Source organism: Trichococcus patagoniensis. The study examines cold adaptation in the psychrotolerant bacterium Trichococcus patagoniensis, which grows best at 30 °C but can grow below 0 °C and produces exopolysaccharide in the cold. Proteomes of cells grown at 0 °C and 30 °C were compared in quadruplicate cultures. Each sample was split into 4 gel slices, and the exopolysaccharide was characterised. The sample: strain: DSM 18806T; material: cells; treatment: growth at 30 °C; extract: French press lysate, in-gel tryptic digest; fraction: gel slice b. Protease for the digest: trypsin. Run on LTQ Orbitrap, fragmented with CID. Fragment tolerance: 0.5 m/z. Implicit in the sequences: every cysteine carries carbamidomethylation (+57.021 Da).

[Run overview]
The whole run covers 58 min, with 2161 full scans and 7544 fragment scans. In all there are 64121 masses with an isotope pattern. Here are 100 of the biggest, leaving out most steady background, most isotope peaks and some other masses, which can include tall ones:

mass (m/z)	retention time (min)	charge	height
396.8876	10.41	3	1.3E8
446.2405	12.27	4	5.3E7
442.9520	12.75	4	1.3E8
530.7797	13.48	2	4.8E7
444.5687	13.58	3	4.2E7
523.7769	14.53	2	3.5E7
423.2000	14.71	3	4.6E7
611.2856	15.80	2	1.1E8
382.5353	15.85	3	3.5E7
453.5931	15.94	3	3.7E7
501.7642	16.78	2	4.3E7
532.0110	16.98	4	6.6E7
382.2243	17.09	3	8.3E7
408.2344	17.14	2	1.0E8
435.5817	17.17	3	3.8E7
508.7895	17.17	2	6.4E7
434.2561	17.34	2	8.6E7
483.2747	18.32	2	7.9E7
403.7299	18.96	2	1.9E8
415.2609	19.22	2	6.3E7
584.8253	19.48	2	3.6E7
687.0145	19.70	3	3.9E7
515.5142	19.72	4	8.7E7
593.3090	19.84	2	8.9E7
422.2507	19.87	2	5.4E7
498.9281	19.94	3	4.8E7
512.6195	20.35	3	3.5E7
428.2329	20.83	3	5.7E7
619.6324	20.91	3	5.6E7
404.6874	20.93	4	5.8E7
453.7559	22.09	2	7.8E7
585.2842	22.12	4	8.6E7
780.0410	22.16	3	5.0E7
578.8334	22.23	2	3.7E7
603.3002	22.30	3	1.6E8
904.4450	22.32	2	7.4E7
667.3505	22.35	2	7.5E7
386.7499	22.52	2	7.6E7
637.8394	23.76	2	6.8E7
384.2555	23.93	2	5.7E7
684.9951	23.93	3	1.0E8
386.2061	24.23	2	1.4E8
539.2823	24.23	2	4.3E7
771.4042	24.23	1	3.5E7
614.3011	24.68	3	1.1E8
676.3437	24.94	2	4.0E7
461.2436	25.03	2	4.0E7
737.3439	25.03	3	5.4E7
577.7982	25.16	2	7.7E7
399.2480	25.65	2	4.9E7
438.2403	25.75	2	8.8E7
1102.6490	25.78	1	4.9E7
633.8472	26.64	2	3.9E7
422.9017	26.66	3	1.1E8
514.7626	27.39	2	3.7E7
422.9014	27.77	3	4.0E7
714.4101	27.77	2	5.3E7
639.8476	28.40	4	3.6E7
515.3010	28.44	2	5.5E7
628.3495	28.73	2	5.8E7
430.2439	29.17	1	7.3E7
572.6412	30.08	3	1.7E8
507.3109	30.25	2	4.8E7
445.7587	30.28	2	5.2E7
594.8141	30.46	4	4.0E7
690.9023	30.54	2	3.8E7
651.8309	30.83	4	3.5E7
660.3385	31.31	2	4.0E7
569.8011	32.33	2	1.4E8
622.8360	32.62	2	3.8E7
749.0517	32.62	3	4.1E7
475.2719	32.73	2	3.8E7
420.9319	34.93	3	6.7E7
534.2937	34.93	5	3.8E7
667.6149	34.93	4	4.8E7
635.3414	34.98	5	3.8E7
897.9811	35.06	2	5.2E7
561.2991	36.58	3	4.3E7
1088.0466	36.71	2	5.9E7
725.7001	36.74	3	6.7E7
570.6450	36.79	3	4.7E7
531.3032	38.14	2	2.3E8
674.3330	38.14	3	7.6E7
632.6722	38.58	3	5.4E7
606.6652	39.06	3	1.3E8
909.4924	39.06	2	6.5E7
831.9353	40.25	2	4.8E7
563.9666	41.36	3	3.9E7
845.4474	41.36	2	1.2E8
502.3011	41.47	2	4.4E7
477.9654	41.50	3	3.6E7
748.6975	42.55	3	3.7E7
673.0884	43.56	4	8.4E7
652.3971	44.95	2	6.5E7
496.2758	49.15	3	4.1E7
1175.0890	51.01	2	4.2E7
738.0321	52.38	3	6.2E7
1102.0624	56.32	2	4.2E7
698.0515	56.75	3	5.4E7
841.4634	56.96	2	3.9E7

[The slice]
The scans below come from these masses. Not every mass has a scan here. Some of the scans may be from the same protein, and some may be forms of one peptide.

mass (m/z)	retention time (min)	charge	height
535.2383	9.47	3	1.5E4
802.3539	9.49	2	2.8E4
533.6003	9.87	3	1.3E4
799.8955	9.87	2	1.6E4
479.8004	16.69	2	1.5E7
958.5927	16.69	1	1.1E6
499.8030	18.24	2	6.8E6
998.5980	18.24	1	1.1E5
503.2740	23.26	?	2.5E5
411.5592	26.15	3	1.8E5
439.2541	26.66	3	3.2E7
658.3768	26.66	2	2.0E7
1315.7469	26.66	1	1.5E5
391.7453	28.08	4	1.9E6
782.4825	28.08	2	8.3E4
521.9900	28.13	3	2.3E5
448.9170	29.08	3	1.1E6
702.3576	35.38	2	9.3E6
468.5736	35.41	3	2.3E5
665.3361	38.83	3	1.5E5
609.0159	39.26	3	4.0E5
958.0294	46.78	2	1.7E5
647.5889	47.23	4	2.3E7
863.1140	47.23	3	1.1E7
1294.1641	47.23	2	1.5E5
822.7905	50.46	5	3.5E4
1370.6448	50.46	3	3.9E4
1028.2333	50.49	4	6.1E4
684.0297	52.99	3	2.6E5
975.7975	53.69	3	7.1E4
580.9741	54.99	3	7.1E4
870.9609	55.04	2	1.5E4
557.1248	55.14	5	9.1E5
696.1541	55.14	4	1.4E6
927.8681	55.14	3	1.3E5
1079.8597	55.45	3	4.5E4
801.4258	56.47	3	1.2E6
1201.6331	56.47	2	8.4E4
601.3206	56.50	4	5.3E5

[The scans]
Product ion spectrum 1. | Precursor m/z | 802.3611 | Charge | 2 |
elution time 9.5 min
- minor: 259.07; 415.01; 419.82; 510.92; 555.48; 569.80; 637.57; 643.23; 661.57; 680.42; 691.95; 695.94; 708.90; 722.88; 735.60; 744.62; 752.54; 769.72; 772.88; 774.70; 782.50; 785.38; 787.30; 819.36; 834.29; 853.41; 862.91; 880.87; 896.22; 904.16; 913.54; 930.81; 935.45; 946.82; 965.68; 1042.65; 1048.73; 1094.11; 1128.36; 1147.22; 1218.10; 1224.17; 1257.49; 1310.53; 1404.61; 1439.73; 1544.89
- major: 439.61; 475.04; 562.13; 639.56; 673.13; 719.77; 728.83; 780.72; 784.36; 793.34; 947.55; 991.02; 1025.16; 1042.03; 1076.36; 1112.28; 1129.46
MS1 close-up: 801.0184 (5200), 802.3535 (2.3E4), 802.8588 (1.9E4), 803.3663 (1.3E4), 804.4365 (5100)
Explained peaks:
- 475.04: y4
- 562.13: y5
- 819.36: y7
- 947.55: y8
- 1076.36: y9
- 1147.22: y10
- 1404.61: y13
- 913.54: b9
- 1042.65: b10
- 1129.46: b11
- 728.83: b14²⁺
- 259.07: y2-H2O
- 673.13: y6-H2O
- 510.92: b6-NH3
- 896.22: b9-NH3
- 1310.53: b13-NH3
- 793.34: precursor-H2O²⁺
Peptide call: QAADAAEKQESPTEE [0.99]

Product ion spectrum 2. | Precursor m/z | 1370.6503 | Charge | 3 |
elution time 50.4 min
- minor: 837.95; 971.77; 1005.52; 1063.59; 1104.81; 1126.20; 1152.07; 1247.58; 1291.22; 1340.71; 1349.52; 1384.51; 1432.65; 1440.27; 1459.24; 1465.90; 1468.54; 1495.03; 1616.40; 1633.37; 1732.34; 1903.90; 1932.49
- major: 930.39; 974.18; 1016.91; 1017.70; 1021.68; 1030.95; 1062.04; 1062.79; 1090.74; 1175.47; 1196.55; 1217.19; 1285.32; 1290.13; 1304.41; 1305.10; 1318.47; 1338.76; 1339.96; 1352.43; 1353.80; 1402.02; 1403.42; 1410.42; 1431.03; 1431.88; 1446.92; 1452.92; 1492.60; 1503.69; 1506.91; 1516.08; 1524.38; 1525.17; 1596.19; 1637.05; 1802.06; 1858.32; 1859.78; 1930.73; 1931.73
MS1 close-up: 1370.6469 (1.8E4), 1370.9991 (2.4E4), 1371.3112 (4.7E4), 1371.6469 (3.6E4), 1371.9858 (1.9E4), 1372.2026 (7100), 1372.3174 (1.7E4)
Explained peaks:
- 1005.52: y9
- 1062.79: y10
- 1175.47: y11
- 1016.91: y19²⁺
- 1090.74: y20²⁺
- 1126.20: y21²⁺
- 1247.58: y23²⁺
- 1304.41: y24²⁺
- 1339.96: y25²⁺
- 1503.69: y28²⁺
- 1859.78: b17
- 930.39: b17²⁺
- 1930.73: b18
- 1353.80: b25²⁺
- 1410.42: b26²⁺
- 1468.54: b27²⁺
- 1524.38: b28²⁺
- 1637.05: b31²⁺
- 1802.06: b34²⁺
- 1858.32: b35²⁺
- 1459.24: b27-H2O²⁺
- 1318.47: b12 or b24²⁺
- 1931.73: b18 13C
Peptide call: M(ox)AHEFGNDGEITIANNEAFPADQM(ox)ALDIGPASIELFTK [0.90]

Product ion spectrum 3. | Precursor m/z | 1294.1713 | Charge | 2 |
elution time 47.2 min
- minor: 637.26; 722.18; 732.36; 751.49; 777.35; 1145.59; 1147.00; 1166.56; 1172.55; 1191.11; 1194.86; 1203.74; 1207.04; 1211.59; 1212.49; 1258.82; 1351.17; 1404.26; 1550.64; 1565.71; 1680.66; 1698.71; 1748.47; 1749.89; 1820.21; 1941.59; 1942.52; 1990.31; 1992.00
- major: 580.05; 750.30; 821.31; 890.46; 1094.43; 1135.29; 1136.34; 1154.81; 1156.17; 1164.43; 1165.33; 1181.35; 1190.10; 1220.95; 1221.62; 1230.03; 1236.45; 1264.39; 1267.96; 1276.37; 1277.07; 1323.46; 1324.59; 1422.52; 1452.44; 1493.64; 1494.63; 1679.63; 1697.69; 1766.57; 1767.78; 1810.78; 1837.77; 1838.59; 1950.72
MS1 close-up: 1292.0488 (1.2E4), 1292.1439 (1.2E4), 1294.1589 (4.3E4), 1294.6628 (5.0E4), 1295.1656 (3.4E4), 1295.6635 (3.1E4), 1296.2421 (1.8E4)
Explained peaks:
- 777.35: y6
- 890.46: y7
- 1094.43: y9
- 1165.33: y10
- 1236.45: y11
- 1323.46: y12
- 1452.44: y13
- 1565.71: y14
- 1766.57: y16
- 1837.77: y17
- 1950.72: y18
- 1154.81: y22²⁺
- 1190.10: y23²⁺
- 1258.82: y24²⁺
- 580.05: b6
- 637.26: b7
- 750.30: b8
- 821.31: b9
- 1135.29: b12
- 1264.39: b13
- 1422.52: b15
- 1493.64: b16
- 1550.64: b17
- 1697.69: b18
- 1810.78: b19
- 1941.59: b20
- 1164.43: b23²⁺
- 1220.95: b24²⁺
- 1145.59: y22-H2O²⁺
- 732.36: b8-H2O
- 722.18: a8
- 1679.63: y15 or b18-H2O
- 751.49: b8 13C
- 1136.34: b12 13C
- 1324.59: y12 13C
- 1494.63: b16 13C
- 1698.71: b18 13C
- 1838.59: y17 13C
- 1942.52: b20 13C
Peptide call: AHASNVGIASNLESAAGFLMEKEIK [0.99]

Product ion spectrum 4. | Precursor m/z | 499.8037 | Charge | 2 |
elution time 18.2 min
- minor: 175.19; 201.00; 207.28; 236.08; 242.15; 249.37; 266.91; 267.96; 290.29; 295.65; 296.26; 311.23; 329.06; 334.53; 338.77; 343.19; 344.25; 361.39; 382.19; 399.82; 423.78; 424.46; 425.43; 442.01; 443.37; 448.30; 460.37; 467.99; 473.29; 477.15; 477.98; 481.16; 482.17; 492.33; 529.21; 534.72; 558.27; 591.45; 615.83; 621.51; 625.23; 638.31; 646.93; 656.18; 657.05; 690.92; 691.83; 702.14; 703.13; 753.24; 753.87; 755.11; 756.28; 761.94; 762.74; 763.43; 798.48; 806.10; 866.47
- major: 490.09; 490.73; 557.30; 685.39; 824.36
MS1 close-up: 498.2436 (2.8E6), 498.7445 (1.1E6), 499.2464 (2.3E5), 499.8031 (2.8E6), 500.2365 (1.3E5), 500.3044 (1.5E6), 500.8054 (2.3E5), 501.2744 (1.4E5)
Explained peaks:
- 175.19: y1
- 557.30: y5
- 685.39: y6
- 798.48: y7
- 399.82: y7²⁺
- 443.37: y8²⁺
- 201.00: b2
- 824.36: b8
- 424.46: b4-H2O
- 343.19: y3-H2O or y6²⁺
- 490.73: precursor-H2O²⁺
- 558.27: y5 13C
Peptide call: LSLKPVADR [0.99]

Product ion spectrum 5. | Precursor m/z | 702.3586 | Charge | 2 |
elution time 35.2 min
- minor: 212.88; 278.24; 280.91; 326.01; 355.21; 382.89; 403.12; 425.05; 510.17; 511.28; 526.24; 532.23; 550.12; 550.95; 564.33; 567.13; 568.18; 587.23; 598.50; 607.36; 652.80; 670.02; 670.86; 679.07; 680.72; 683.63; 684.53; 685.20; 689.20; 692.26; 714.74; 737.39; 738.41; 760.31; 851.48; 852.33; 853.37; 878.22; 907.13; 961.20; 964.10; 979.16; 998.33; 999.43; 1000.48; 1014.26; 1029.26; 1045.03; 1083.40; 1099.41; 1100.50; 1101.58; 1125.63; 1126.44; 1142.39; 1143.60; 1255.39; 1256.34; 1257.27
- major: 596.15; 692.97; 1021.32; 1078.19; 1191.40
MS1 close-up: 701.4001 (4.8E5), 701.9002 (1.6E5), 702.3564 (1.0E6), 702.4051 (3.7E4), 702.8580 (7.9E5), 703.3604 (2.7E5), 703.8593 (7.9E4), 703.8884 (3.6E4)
Explained peaks:
- 425.05: y3
- 526.24: y4
- 689.20: y5
- 760.31: y6
- 907.13: y7
- 964.10: y8
- 1021.32: y9
- 1078.19: y10
- 1191.40: y11
- 596.15: y11²⁺
- 652.80: y12²⁺
- 212.88: b2
- 326.01: b3
- 878.22: b9
- 979.16: b10
- 1126.44: b11
- 1257.27: b12
- 961.20: b10-H2O
- 692.97: precursor-H2O²⁺
Peptide call: VLIGGGM(ox)AYTFMK [0.99]

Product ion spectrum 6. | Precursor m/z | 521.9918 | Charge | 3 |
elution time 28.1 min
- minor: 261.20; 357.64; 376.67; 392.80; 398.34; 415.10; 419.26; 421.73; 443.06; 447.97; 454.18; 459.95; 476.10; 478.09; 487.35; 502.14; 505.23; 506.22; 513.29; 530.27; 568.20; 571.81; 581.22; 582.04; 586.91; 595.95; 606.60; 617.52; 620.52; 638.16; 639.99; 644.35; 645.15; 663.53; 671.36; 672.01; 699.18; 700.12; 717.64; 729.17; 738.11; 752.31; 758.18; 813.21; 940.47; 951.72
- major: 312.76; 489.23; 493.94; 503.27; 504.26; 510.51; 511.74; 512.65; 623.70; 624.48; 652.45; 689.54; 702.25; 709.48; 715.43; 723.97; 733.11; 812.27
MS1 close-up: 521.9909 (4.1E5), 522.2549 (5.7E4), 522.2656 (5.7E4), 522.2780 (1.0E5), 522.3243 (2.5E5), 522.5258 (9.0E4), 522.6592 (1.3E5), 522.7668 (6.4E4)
Explained peaks:
- 261.20: y2
- 487.35: y4
- 624.48: y5
- 752.31: y6
- 376.67: y6²⁺
- 568.20: y10²⁺
- 689.54: y12²⁺
- 733.11: y13²⁺
- 489.23: y13³⁺
- 940.47: b9
- 595.95: b11²⁺
- 652.45: b12²⁺
- 709.48: b13²⁺
- 586.91: b11-H2O²⁺
Peptide call: VSDKIGVIKHLLNK [0.99]

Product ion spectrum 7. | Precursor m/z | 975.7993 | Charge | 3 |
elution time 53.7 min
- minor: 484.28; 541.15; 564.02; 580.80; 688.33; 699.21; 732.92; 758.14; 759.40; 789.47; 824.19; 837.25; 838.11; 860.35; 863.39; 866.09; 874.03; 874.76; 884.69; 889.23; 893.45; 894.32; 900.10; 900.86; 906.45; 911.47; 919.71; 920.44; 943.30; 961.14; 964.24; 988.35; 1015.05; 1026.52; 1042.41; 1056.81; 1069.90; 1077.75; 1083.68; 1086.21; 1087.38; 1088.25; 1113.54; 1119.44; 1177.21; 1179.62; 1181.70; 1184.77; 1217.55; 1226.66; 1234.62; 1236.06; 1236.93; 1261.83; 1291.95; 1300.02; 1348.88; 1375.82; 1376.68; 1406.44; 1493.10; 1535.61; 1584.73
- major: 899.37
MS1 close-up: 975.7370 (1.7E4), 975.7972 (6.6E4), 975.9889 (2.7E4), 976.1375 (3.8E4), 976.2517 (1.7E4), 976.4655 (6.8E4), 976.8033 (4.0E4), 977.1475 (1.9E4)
Explained peaks:
- 484.28: y4
- 541.15: y5
- 688.33: y6
- 759.40: y7
- 988.35: y9
- 1087.38: y10
- 1234.62: y11
- 860.35: y16²⁺
- 1300.02: y23²⁺
- 1026.52: b18²⁺
- 1119.44: b20²⁺
- 893.45: y24-H2O³⁺
- 899.37: y24³⁺ or b8-H2O
- 1406.44: b12 or y25²⁺
- 1088.25: y10 13C
Peptide call: NDPELGKYW(diox)ASLGDLFVNDAFGTAHR [0.80]

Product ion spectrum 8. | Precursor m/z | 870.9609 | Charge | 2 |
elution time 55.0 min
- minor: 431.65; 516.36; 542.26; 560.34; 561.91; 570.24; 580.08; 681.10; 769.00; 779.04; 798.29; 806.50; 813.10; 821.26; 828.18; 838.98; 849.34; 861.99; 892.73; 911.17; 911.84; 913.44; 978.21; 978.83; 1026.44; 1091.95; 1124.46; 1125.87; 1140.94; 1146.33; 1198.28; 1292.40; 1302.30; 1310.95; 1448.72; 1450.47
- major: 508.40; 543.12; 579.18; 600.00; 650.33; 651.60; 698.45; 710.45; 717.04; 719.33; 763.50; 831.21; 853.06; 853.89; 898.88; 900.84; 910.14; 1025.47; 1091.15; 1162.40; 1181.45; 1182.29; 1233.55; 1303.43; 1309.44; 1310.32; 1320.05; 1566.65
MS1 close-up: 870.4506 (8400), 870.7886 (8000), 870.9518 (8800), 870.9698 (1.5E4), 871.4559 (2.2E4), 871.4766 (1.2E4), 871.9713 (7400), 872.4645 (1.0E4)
Explained peaks:
- 508.40: y4
- 579.18: y5
- 650.33: y6
- 763.50: y7
- 910.14: y8
- 1025.47: y9
- 1124.46: y10
- 1181.45: y11
- 1309.44: y12
- 719.33: y13²⁺
- 769.00: y14²⁺
- 560.34: b5
- 831.21: b8
- 978.21: b9
- 1091.15: b10
- 1162.40: b11
- 1233.55: b12
- 1566.65: b15
- 542.26: b5-H2O
- 543.12: b5-NH3
- 600.00: b6-NH3
- 813.10: b8-H2O
- 1303.43: b13-NH3
- 1450.47: b14-NH3
- 861.99: precursor-H2O²⁺
- 580.08: y5 13C
- 911.17: y8 13C
- 1026.44: y9 13C
- 1091.95: b10 13C
- 1182.29: y11 13C
- 1310.32: y12 13C
Peptide call: FGVQQGVDFIAASFVR [0.99]

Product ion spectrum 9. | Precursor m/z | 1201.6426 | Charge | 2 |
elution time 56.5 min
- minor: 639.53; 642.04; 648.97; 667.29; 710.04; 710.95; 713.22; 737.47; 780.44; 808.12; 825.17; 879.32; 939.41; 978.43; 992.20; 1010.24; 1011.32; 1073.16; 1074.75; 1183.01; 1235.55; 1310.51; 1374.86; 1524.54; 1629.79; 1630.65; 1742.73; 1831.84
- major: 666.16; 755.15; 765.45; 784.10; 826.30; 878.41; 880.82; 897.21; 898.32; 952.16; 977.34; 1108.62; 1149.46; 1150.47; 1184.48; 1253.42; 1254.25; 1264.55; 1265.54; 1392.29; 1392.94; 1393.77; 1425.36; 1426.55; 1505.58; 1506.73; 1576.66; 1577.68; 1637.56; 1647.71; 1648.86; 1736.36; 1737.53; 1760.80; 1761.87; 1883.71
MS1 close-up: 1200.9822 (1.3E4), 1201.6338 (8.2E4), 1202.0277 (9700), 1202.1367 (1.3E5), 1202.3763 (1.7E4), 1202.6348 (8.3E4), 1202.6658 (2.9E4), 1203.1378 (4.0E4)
Explained peaks:
- 666.16: y5
- 765.45: y6
- 878.41: y7
- 977.34: y8
- 1149.46: y10
- 1264.55: y11
- 1392.29: y12
- 1505.58: y13
- 1576.66: y14
- 1647.71: y15
- 1760.80: y16
- 880.82: y16²⁺
- 1831.84: y17
- 952.16: y18²⁺
- 1073.16: y20²⁺
- 1108.62: y21²⁺
- 642.04: b7
- 755.15: b8
- 826.30: b9
- 897.21: b10
- 1010.24: b11
- 1253.42: b13
- 1310.51: b14
- 1425.36: b15
- 713.22: b15²⁺
- 1524.54: b16
- 1637.56: b17
- 1883.71: b19
- 648.97: y5-NH3
- 1629.79: y15-H2O
- 1742.73: y16-H2O
- 737.47: b8-H2O
- 808.12: b9-H2O
- 992.20: b11-H2O
- 1235.55: b13-H2O
- 667.29: y5 13C
- 898.32: b10 13C
- 978.43: y8 13C
- 1011.32: b11 13C
- 1150.47: y10 13C
- 1254.25: b13 13C
- 1265.54: y11 13C
- 1426.55: b15 13C
- 1506.73: y13 13C
- 1577.68: y14 13C
- 1648.86: y15 13C
- 1761.87: y16 13C
Peptide call: GEALEAAIAALKDGDVLVFENTR [0.99]

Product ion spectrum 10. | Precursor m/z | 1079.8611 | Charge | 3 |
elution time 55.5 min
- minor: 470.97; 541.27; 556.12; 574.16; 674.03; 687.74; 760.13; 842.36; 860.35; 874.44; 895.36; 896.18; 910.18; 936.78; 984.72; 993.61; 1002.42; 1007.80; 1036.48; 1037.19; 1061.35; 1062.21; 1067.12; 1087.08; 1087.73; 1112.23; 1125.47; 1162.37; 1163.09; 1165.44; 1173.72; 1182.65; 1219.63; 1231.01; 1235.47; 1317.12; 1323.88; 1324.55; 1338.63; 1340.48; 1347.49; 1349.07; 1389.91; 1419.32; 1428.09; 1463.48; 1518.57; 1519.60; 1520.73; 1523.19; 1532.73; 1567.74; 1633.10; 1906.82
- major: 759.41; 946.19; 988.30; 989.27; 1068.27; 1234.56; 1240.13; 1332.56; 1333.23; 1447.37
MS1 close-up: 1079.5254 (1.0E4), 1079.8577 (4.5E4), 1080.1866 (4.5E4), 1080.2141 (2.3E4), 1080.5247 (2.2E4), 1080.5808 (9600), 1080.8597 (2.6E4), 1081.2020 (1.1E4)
Explained peaks:
- 541.27: y5
- 759.41: y7
- 874.44: y8
- 988.30: y9
- 1234.56: y11
- 1347.49: y12
- 1519.60: y14
- 1163.09: y21²⁺
- 1219.63: y22²⁺
- 1332.56: y24²⁺
- 1447.37: y26²⁺
- 574.16: b5
- 1518.57: b13
- 946.19: b17²⁺
- 1002.42: b18²⁺
- 1182.65: b21²⁺
- 1240.13: b22²⁺
- 1349.07: b24²⁺
- 1428.09: b26²⁺
- 1463.48: b27²⁺
- 1532.73: b28²⁺
- 1323.88: y24-H2O²⁺
- 556.12: b5-H2O
- 895.36: b8-H2O
- 993.61: b18-H2O²⁺
- 1067.12: b19-H2O²⁺
- 1231.01: b22-H2O²⁺
- 1523.19: b28-H2O²⁺
- 1125.47: b20²⁺ or y20-H2O²⁺
- 989.27: y9 13C
- 1235.47: y11 13C
- 1520.73: y14 13C
Peptide call: ESKNDPELGKYWASLGDLFVNDAFGTAHR [0.99]

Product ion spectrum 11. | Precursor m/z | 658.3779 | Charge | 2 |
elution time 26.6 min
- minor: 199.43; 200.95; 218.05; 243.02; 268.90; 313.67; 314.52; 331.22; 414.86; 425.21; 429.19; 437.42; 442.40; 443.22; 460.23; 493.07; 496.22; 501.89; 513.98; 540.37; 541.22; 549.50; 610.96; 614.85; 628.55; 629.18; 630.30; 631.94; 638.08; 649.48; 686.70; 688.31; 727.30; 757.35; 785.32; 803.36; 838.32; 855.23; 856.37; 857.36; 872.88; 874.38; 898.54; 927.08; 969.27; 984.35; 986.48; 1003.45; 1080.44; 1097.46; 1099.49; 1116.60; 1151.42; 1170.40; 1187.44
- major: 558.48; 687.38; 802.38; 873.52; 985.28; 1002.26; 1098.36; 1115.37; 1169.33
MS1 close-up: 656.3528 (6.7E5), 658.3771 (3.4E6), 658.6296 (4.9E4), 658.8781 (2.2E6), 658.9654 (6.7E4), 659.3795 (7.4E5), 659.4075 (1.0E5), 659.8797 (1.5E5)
Explained peaks:
- 218.05: y2
- 331.22: y3
- 460.23: y4
- 687.38: y6
- 802.38: y7
- 873.52: y8
- 1002.26: y9
- 501.89: y9²⁺
- 1115.37: y10
- 558.48: y10²⁺
- 614.85: y11²⁺
- 513.98: b5
- 629.18: b6
- 757.35: b7
- 856.37: b8
- 985.28: b9
- 1098.36: b10
- 1169.33: b11
- 541.22: y5-H2O
- 785.32: y7-NH3
- 855.23: y8-H2O
- 984.35: y9-H2O
- 1097.46: y10-H2O
- 425.21: b4-H2O
- 496.22: b5-H2O
- 838.32: b8-H2O
- 1080.44: b10-H2O
- 1151.42: b11-H2O
- 649.48: precursor-H2O²⁺
- 630.30: b6 13C
- 688.31: y6 13C
- 803.36: y7 13C
- 857.36: b8 13C
- 874.38: y8 13C
- 986.48: b9 13C
- 1003.45: y9 13C
- 1099.49: b10 13C
- 1170.40: b11 13C
Peptide call: SLLEADKVELAK [0.99]

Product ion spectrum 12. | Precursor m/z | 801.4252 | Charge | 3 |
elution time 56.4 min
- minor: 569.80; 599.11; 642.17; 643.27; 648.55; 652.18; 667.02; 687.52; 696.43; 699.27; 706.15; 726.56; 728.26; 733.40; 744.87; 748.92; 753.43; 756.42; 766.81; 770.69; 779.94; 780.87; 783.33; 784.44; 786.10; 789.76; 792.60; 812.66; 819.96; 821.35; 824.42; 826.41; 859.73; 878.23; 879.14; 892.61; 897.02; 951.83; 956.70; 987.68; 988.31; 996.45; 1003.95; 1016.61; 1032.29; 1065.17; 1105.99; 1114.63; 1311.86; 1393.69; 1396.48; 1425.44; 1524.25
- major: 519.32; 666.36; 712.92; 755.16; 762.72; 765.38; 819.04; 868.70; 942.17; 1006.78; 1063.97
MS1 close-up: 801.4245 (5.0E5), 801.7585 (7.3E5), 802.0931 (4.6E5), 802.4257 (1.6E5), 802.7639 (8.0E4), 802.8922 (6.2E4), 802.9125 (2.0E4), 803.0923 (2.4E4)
Same neutral mass as scan 9, at another charge and at about the same time. Shared peaks include that scan's b7, b9, y5 and y6.
Explained peaks:
- 519.32: y4
- 666.36: y5
- 765.38: y6
- 753.43: y13²⁺
- 824.42: y15²⁺
- 1016.61: y19²⁺
- 642.17: b7
- 826.41: b9
- 569.80: b12²⁺
- 762.72: b16²⁺
- 819.04: b17²⁺
- 868.70: b18²⁺
- 942.17: b19²⁺
- 1063.97: b21²⁺
- 1114.63: b22²⁺
- 779.94: y14-H2O²⁺
Peptide call: GEALEAAIAALKDGDVLVFENTR [0.99]

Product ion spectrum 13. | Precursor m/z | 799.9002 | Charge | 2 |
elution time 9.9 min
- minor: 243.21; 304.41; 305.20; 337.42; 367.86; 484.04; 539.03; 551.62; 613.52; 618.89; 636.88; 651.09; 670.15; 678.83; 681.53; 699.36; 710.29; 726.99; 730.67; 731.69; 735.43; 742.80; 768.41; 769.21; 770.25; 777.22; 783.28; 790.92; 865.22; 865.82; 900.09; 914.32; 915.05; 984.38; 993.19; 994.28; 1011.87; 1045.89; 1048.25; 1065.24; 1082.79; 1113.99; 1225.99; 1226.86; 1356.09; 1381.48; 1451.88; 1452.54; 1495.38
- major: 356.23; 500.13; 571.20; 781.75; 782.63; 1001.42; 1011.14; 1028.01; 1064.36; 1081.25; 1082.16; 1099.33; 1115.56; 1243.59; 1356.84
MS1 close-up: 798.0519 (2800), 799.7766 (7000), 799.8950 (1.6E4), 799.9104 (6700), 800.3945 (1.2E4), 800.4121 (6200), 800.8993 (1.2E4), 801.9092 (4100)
Explained peaks:
- 500.13: y5
- 571.20: y6
- 699.36: y7
- 914.32: y9
- 1001.42: y10
- 1115.56: y11
- 1243.59: y12
- 1356.84: y13
- 678.83: y13²⁺
- 742.80: y14²⁺
- 356.23: b3
- 484.04: b4
- 900.09: b8
- 1099.33: b10
- 1381.48: b13
- 1452.54: b14
- 783.28: y8-NH3
- 984.38: y10-NH3
- 1081.25: b10-H2O
- 790.92: precursor-H2O²⁺
Peptide call: NQLQNSNTQAPGQAK [0.99]

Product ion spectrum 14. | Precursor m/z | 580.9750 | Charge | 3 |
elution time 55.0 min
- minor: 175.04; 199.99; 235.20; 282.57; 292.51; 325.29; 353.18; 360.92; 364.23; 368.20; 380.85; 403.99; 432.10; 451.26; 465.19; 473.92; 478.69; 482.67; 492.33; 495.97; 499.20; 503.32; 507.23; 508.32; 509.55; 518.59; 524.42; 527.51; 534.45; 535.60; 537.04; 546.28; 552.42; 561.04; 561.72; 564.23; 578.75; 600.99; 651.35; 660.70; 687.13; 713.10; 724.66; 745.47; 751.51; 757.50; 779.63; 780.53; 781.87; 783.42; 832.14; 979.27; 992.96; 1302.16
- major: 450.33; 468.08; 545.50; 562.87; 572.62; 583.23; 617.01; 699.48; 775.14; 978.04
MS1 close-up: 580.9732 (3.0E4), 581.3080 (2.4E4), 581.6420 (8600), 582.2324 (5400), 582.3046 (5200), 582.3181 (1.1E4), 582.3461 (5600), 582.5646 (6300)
Explained peaks:
- 175.04: y1
- 562.87: y10²⁺
- 432.10: b4
- 660.70: b13²⁺
- 561.04: y5-H2O
- 537.04: b10-H2O²⁺
- 572.62: b11-H2O²⁺
- 617.01: b6 or b12²⁺
Peptide call: FGVQQGVDFIAASFVR [0.90]

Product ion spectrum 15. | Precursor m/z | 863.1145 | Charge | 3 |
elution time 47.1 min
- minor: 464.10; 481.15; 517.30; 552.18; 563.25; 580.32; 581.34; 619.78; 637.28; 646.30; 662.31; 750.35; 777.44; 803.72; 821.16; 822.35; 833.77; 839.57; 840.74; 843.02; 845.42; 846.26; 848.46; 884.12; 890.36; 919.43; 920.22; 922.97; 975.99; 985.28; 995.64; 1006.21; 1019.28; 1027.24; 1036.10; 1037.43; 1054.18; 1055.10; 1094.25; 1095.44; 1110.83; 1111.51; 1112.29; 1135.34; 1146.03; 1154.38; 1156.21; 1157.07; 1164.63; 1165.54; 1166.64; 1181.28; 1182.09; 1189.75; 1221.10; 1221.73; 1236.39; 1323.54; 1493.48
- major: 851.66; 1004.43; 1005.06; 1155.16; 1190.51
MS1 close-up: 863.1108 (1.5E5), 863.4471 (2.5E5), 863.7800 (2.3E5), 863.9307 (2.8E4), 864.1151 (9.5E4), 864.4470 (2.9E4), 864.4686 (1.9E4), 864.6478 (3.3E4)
The same neutral mass as scan 3, at another charge and at about the same time. Shared peaks include scan 3's b7, b8, b9, b23²⁺, b24²⁺, y12, y22²⁺ and y23²⁺.
Explained peaks:
- 517.30: y4
- 1323.54: y12
- 662.31: y12²⁺
- 884.12: y16²⁺
- 919.43: y17²⁺
- 975.99: y18²⁺
- 1054.18: y20²⁺
- 1154.38: y22²⁺
- 1190.51: y23²⁺
- 839.57: y24³⁺
- 580.32: b6
- 637.28: b7
- 750.35: b8
- 821.16: b9
- 1164.63: b23²⁺
- 1221.10: b24²⁺
- 1181.28: y23-H2O²⁺
- 563.25: b6-NH3
- 1004.43: y19²⁺ or b11-H2O
- 581.34: b6 13C
Peptide call: AHASNVGIASNLESAAGFLMEKEIK [0.99]

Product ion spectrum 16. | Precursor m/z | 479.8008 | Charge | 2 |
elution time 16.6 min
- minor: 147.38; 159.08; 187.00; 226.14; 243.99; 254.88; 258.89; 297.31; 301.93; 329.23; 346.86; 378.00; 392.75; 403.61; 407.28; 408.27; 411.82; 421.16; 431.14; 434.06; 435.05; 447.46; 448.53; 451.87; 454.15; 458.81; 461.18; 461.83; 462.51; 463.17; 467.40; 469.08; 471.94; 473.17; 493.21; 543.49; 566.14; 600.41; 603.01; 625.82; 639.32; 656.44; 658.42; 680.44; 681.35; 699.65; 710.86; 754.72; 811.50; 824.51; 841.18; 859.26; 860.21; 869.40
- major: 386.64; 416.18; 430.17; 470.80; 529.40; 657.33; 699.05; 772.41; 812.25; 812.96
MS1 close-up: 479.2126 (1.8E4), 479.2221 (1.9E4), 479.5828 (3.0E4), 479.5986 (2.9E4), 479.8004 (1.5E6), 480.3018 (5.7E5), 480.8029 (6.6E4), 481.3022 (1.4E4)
Explained peaks:
- 416.18: y4
- 529.40: y5
- 657.33: y6
- 329.23: y6²⁺
- 772.41: y7
- 386.64: y7²⁺
- 859.26: y8
- 187.00: b2
- 301.93: b3
- 430.17: b4
- 600.41: b6
- 812.25: b8
- 681.35: b7-H2O
- 159.08: a2
- 470.80: precursor-H2O²⁺
- 431.14: b4 13C
- 658.42: y6 13C
- 860.21: y8 13C
Peptide call: VSDKIGVIK [0.99]

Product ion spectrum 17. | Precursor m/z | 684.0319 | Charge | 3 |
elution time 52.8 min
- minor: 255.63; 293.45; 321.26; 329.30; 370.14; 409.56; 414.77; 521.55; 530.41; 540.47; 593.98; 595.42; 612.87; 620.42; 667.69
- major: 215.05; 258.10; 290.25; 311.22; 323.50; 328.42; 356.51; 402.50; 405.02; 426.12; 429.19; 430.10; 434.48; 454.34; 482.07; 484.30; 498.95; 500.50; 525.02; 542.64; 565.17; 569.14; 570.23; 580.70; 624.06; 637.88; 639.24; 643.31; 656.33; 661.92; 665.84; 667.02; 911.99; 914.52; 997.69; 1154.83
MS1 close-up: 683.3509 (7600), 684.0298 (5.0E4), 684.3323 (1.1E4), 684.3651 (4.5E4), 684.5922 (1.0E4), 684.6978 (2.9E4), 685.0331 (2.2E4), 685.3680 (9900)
Explained peaks: -
Peptide call: not identified

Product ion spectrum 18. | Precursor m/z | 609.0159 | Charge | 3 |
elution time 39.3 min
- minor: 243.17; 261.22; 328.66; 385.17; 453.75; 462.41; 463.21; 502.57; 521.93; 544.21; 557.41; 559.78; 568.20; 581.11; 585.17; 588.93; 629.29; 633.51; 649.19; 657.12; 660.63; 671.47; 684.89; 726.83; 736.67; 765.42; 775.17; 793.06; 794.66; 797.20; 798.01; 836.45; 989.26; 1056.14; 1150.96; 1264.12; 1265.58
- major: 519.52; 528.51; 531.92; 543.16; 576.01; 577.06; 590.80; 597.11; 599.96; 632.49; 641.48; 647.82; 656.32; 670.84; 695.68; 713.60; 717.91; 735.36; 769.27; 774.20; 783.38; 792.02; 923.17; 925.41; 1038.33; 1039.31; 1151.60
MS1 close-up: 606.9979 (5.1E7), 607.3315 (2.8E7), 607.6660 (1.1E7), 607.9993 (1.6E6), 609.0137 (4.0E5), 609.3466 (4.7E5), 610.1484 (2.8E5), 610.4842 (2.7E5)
Explained peaks:
- 543.16: y5
- 656.32: y6
- 328.66: y6²⁺
- 769.27: y7
- 385.17: y7²⁺
- 670.84: y13²⁺
- 735.36: y14²⁺
- 792.02: y15²⁺
- 243.17: b2
- 585.17: b11²⁺
- 797.20: b8-H2O
- 925.41: b9-H2O
- 463.21: b9-H2O²⁺
- 1151.60: b11-H2O
- 1265.58: b12-NH3
- 528.51: y15³⁺ or b10²⁺
- 544.21: y5 13C
- 657.12: y6 13C
Peptide call: ELLESAGDKLILPIDAK [0.90]

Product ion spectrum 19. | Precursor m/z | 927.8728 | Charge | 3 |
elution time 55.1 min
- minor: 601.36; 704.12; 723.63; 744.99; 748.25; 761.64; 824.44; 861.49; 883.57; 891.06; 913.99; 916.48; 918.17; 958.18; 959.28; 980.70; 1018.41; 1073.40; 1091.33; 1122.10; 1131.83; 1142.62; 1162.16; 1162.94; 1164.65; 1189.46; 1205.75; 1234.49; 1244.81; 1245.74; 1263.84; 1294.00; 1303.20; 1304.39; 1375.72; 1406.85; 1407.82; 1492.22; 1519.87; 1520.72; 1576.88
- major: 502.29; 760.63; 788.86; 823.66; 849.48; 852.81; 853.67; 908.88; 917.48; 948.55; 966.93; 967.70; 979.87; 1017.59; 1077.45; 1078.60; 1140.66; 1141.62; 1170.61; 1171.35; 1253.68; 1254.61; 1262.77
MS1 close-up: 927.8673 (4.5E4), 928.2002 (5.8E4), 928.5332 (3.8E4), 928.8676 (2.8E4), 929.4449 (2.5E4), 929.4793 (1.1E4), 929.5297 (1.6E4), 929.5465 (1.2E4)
Explained peaks:
- 502.29: y4
- 601.36: y5
- 849.48: y7
- 948.55: y8
- 1077.45: y9
- 1205.75: y10
- 1262.77: y11
- 1375.72: y12
- 744.99: y13²⁺
- 979.87: y17²⁺
- 1122.10: y20²⁺
- 1170.61: y21²⁺
- 823.66: y22³⁺
- 861.49: y23³⁺
- 1164.65: b11
- 1406.85: b13
- 704.12: b13²⁺
- 1519.87: b14
- 760.63: b14²⁺
- 1576.88: b15
- 788.86: b15²⁺
- 917.48: b17²⁺
- 966.93: b18²⁺
- 1017.59: b19²⁺
- 1091.33: b20²⁺
- 1140.66: b21²⁺
- 1189.46: b22²⁺
- 1253.68: b23²⁺
- 1304.39: b24²⁺
- 958.18: b18-H2O²⁺
- 1131.83: b21-H2O²⁺
- 1263.84: y11 13C
- 1520.72: b14 13C
Peptide call: LSLKPVADRLAELLGKEVTFVPETR [0.99]

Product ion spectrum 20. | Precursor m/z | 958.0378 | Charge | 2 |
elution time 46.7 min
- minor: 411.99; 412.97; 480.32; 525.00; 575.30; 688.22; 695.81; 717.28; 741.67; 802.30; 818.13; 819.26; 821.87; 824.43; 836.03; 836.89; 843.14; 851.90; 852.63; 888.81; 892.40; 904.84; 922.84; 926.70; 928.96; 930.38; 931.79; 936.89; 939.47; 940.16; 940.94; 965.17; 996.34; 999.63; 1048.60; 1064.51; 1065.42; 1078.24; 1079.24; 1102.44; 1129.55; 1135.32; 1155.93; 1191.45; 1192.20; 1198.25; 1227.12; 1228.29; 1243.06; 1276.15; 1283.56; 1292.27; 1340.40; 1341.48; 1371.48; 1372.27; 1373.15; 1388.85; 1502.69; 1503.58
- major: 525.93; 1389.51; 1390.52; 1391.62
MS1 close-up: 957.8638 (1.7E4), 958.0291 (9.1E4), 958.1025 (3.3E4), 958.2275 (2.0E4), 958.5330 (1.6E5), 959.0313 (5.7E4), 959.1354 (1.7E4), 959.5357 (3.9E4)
Explained peaks:
- 688.22: y6
- 1079.24: y9
- 1390.52: y12
- 851.90: y15²⁺
- 411.99: b4
- 525.00: b5
- 819.26: b8-NH3
- 1391.62: y12 13C
Peptide call: IVQALPTIN(deam)YLIENNAK [0.20] or IVQ(deam)ALPTINYLIENNAK [0.05] or IVQALPTINYLIENNAK picked at isotope +1 [0.05]

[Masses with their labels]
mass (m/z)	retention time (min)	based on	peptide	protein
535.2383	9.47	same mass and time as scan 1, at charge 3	QAADAAEKQESPTEE	secA
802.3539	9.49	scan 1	QAADAAEKQESPTEE	secA
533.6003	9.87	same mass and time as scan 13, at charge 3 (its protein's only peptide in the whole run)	NQLQNSNTQAPGQAK	Recombination protein RecT (A0A2T5ILQ6) (rests on one peptide)
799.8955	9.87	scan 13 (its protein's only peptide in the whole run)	NQLQNSNTQAPGQAK	Recombination protein RecT (A0A2T5ILQ6) (rests on one peptide)
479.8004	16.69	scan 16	VSDKIGVIK	pgk
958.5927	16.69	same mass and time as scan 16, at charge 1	VSDKIGVIK	pgk
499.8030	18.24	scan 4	LSLKPVADR	pgk
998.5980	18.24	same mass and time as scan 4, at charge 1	LSLKPVADR	pgk
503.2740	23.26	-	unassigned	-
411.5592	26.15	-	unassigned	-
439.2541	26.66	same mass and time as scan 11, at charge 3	SLLEADKVELAK	pgk
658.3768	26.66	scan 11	SLLEADKVELAK	pgk
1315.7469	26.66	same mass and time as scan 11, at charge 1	SLLEADKVELAK	pgk
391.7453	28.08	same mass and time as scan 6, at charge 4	VSDKIGVIKHLLNK	pgk
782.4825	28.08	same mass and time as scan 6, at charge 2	VSDKIGVIKHLLNK	pgk
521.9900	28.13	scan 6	VSDKIGVIKHLLNK	pgk
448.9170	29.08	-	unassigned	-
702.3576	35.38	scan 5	VLIGGGM(ox)AYTFMK	pgk
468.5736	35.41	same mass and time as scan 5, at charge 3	VLIGGGM(ox)AYTFMK	pgk
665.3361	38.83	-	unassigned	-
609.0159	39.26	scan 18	ELLESAGDKLILPIDAK	pgk
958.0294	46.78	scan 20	IVQALPTIN(deam)YLIENNAK (only a guess)	pgk, if the peptide is right
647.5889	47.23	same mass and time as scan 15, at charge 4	AHASNVGIASNLESAAGFLMEKEIK	pgk
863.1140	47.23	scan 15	AHASNVGIASNLESAAGFLMEKEIK	pgk
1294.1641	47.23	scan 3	AHASNVGIASNLESAAGFLMEKEIK	pgk
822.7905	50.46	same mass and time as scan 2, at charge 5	M(ox)AHEFGNDGEITIANNEAFPADQM(ox)ALDIGPASIELFTK	pgk
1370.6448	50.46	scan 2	M(ox)AHEFGNDGEITIANNEAFPADQM(ox)ALDIGPASIELFTK	pgk
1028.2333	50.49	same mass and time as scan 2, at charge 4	M(ox)AHEFGNDGEITIANNEAFPADQM(ox)ALDIGPASIELFTK	pgk
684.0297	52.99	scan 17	unassigned	-
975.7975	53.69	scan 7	NDPELGKYW(diox)ASLGDLFVNDAFGTAHR (uncertain)	pgk, if the peptide is right
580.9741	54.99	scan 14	FGVQQGVDFIAASFVR	Pyruvate kinase (A0A2T5IPF3)
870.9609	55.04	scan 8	FGVQQGVDFIAASFVR	Pyruvate kinase (A0A2T5IPF3)
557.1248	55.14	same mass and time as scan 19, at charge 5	LSLKPVADRLAELLGKEVTFVPETR	pgk
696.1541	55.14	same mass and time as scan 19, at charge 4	LSLKPVADRLAELLGKEVTFVPETR	pgk
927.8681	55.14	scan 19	LSLKPVADRLAELLGKEVTFVPETR	pgk
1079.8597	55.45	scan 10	ESKNDPELGKYWASLGDLFVNDAFGTAHR	pgk
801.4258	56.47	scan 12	GEALEAAIAALKDGDVLVFENTR	pgk
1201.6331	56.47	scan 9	GEALEAAIAALKDGDVLVFENTR	pgk
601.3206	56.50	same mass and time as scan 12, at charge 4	GEALEAAIAALKDGDVLVFENTR	pgk

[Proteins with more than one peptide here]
- Scans 2, 3, 4, 5, 6, 9, 10, 11, 12, 15, 16, 18 and 19: 11 peptides of Phosphoglycerate kinase (pgk, A0A2T5IN96). These scans cover residues 72-119, 128-181, 203-216, 220-232 and 241-307 of its 396 residues. Scans 7 and 20 may belong here too.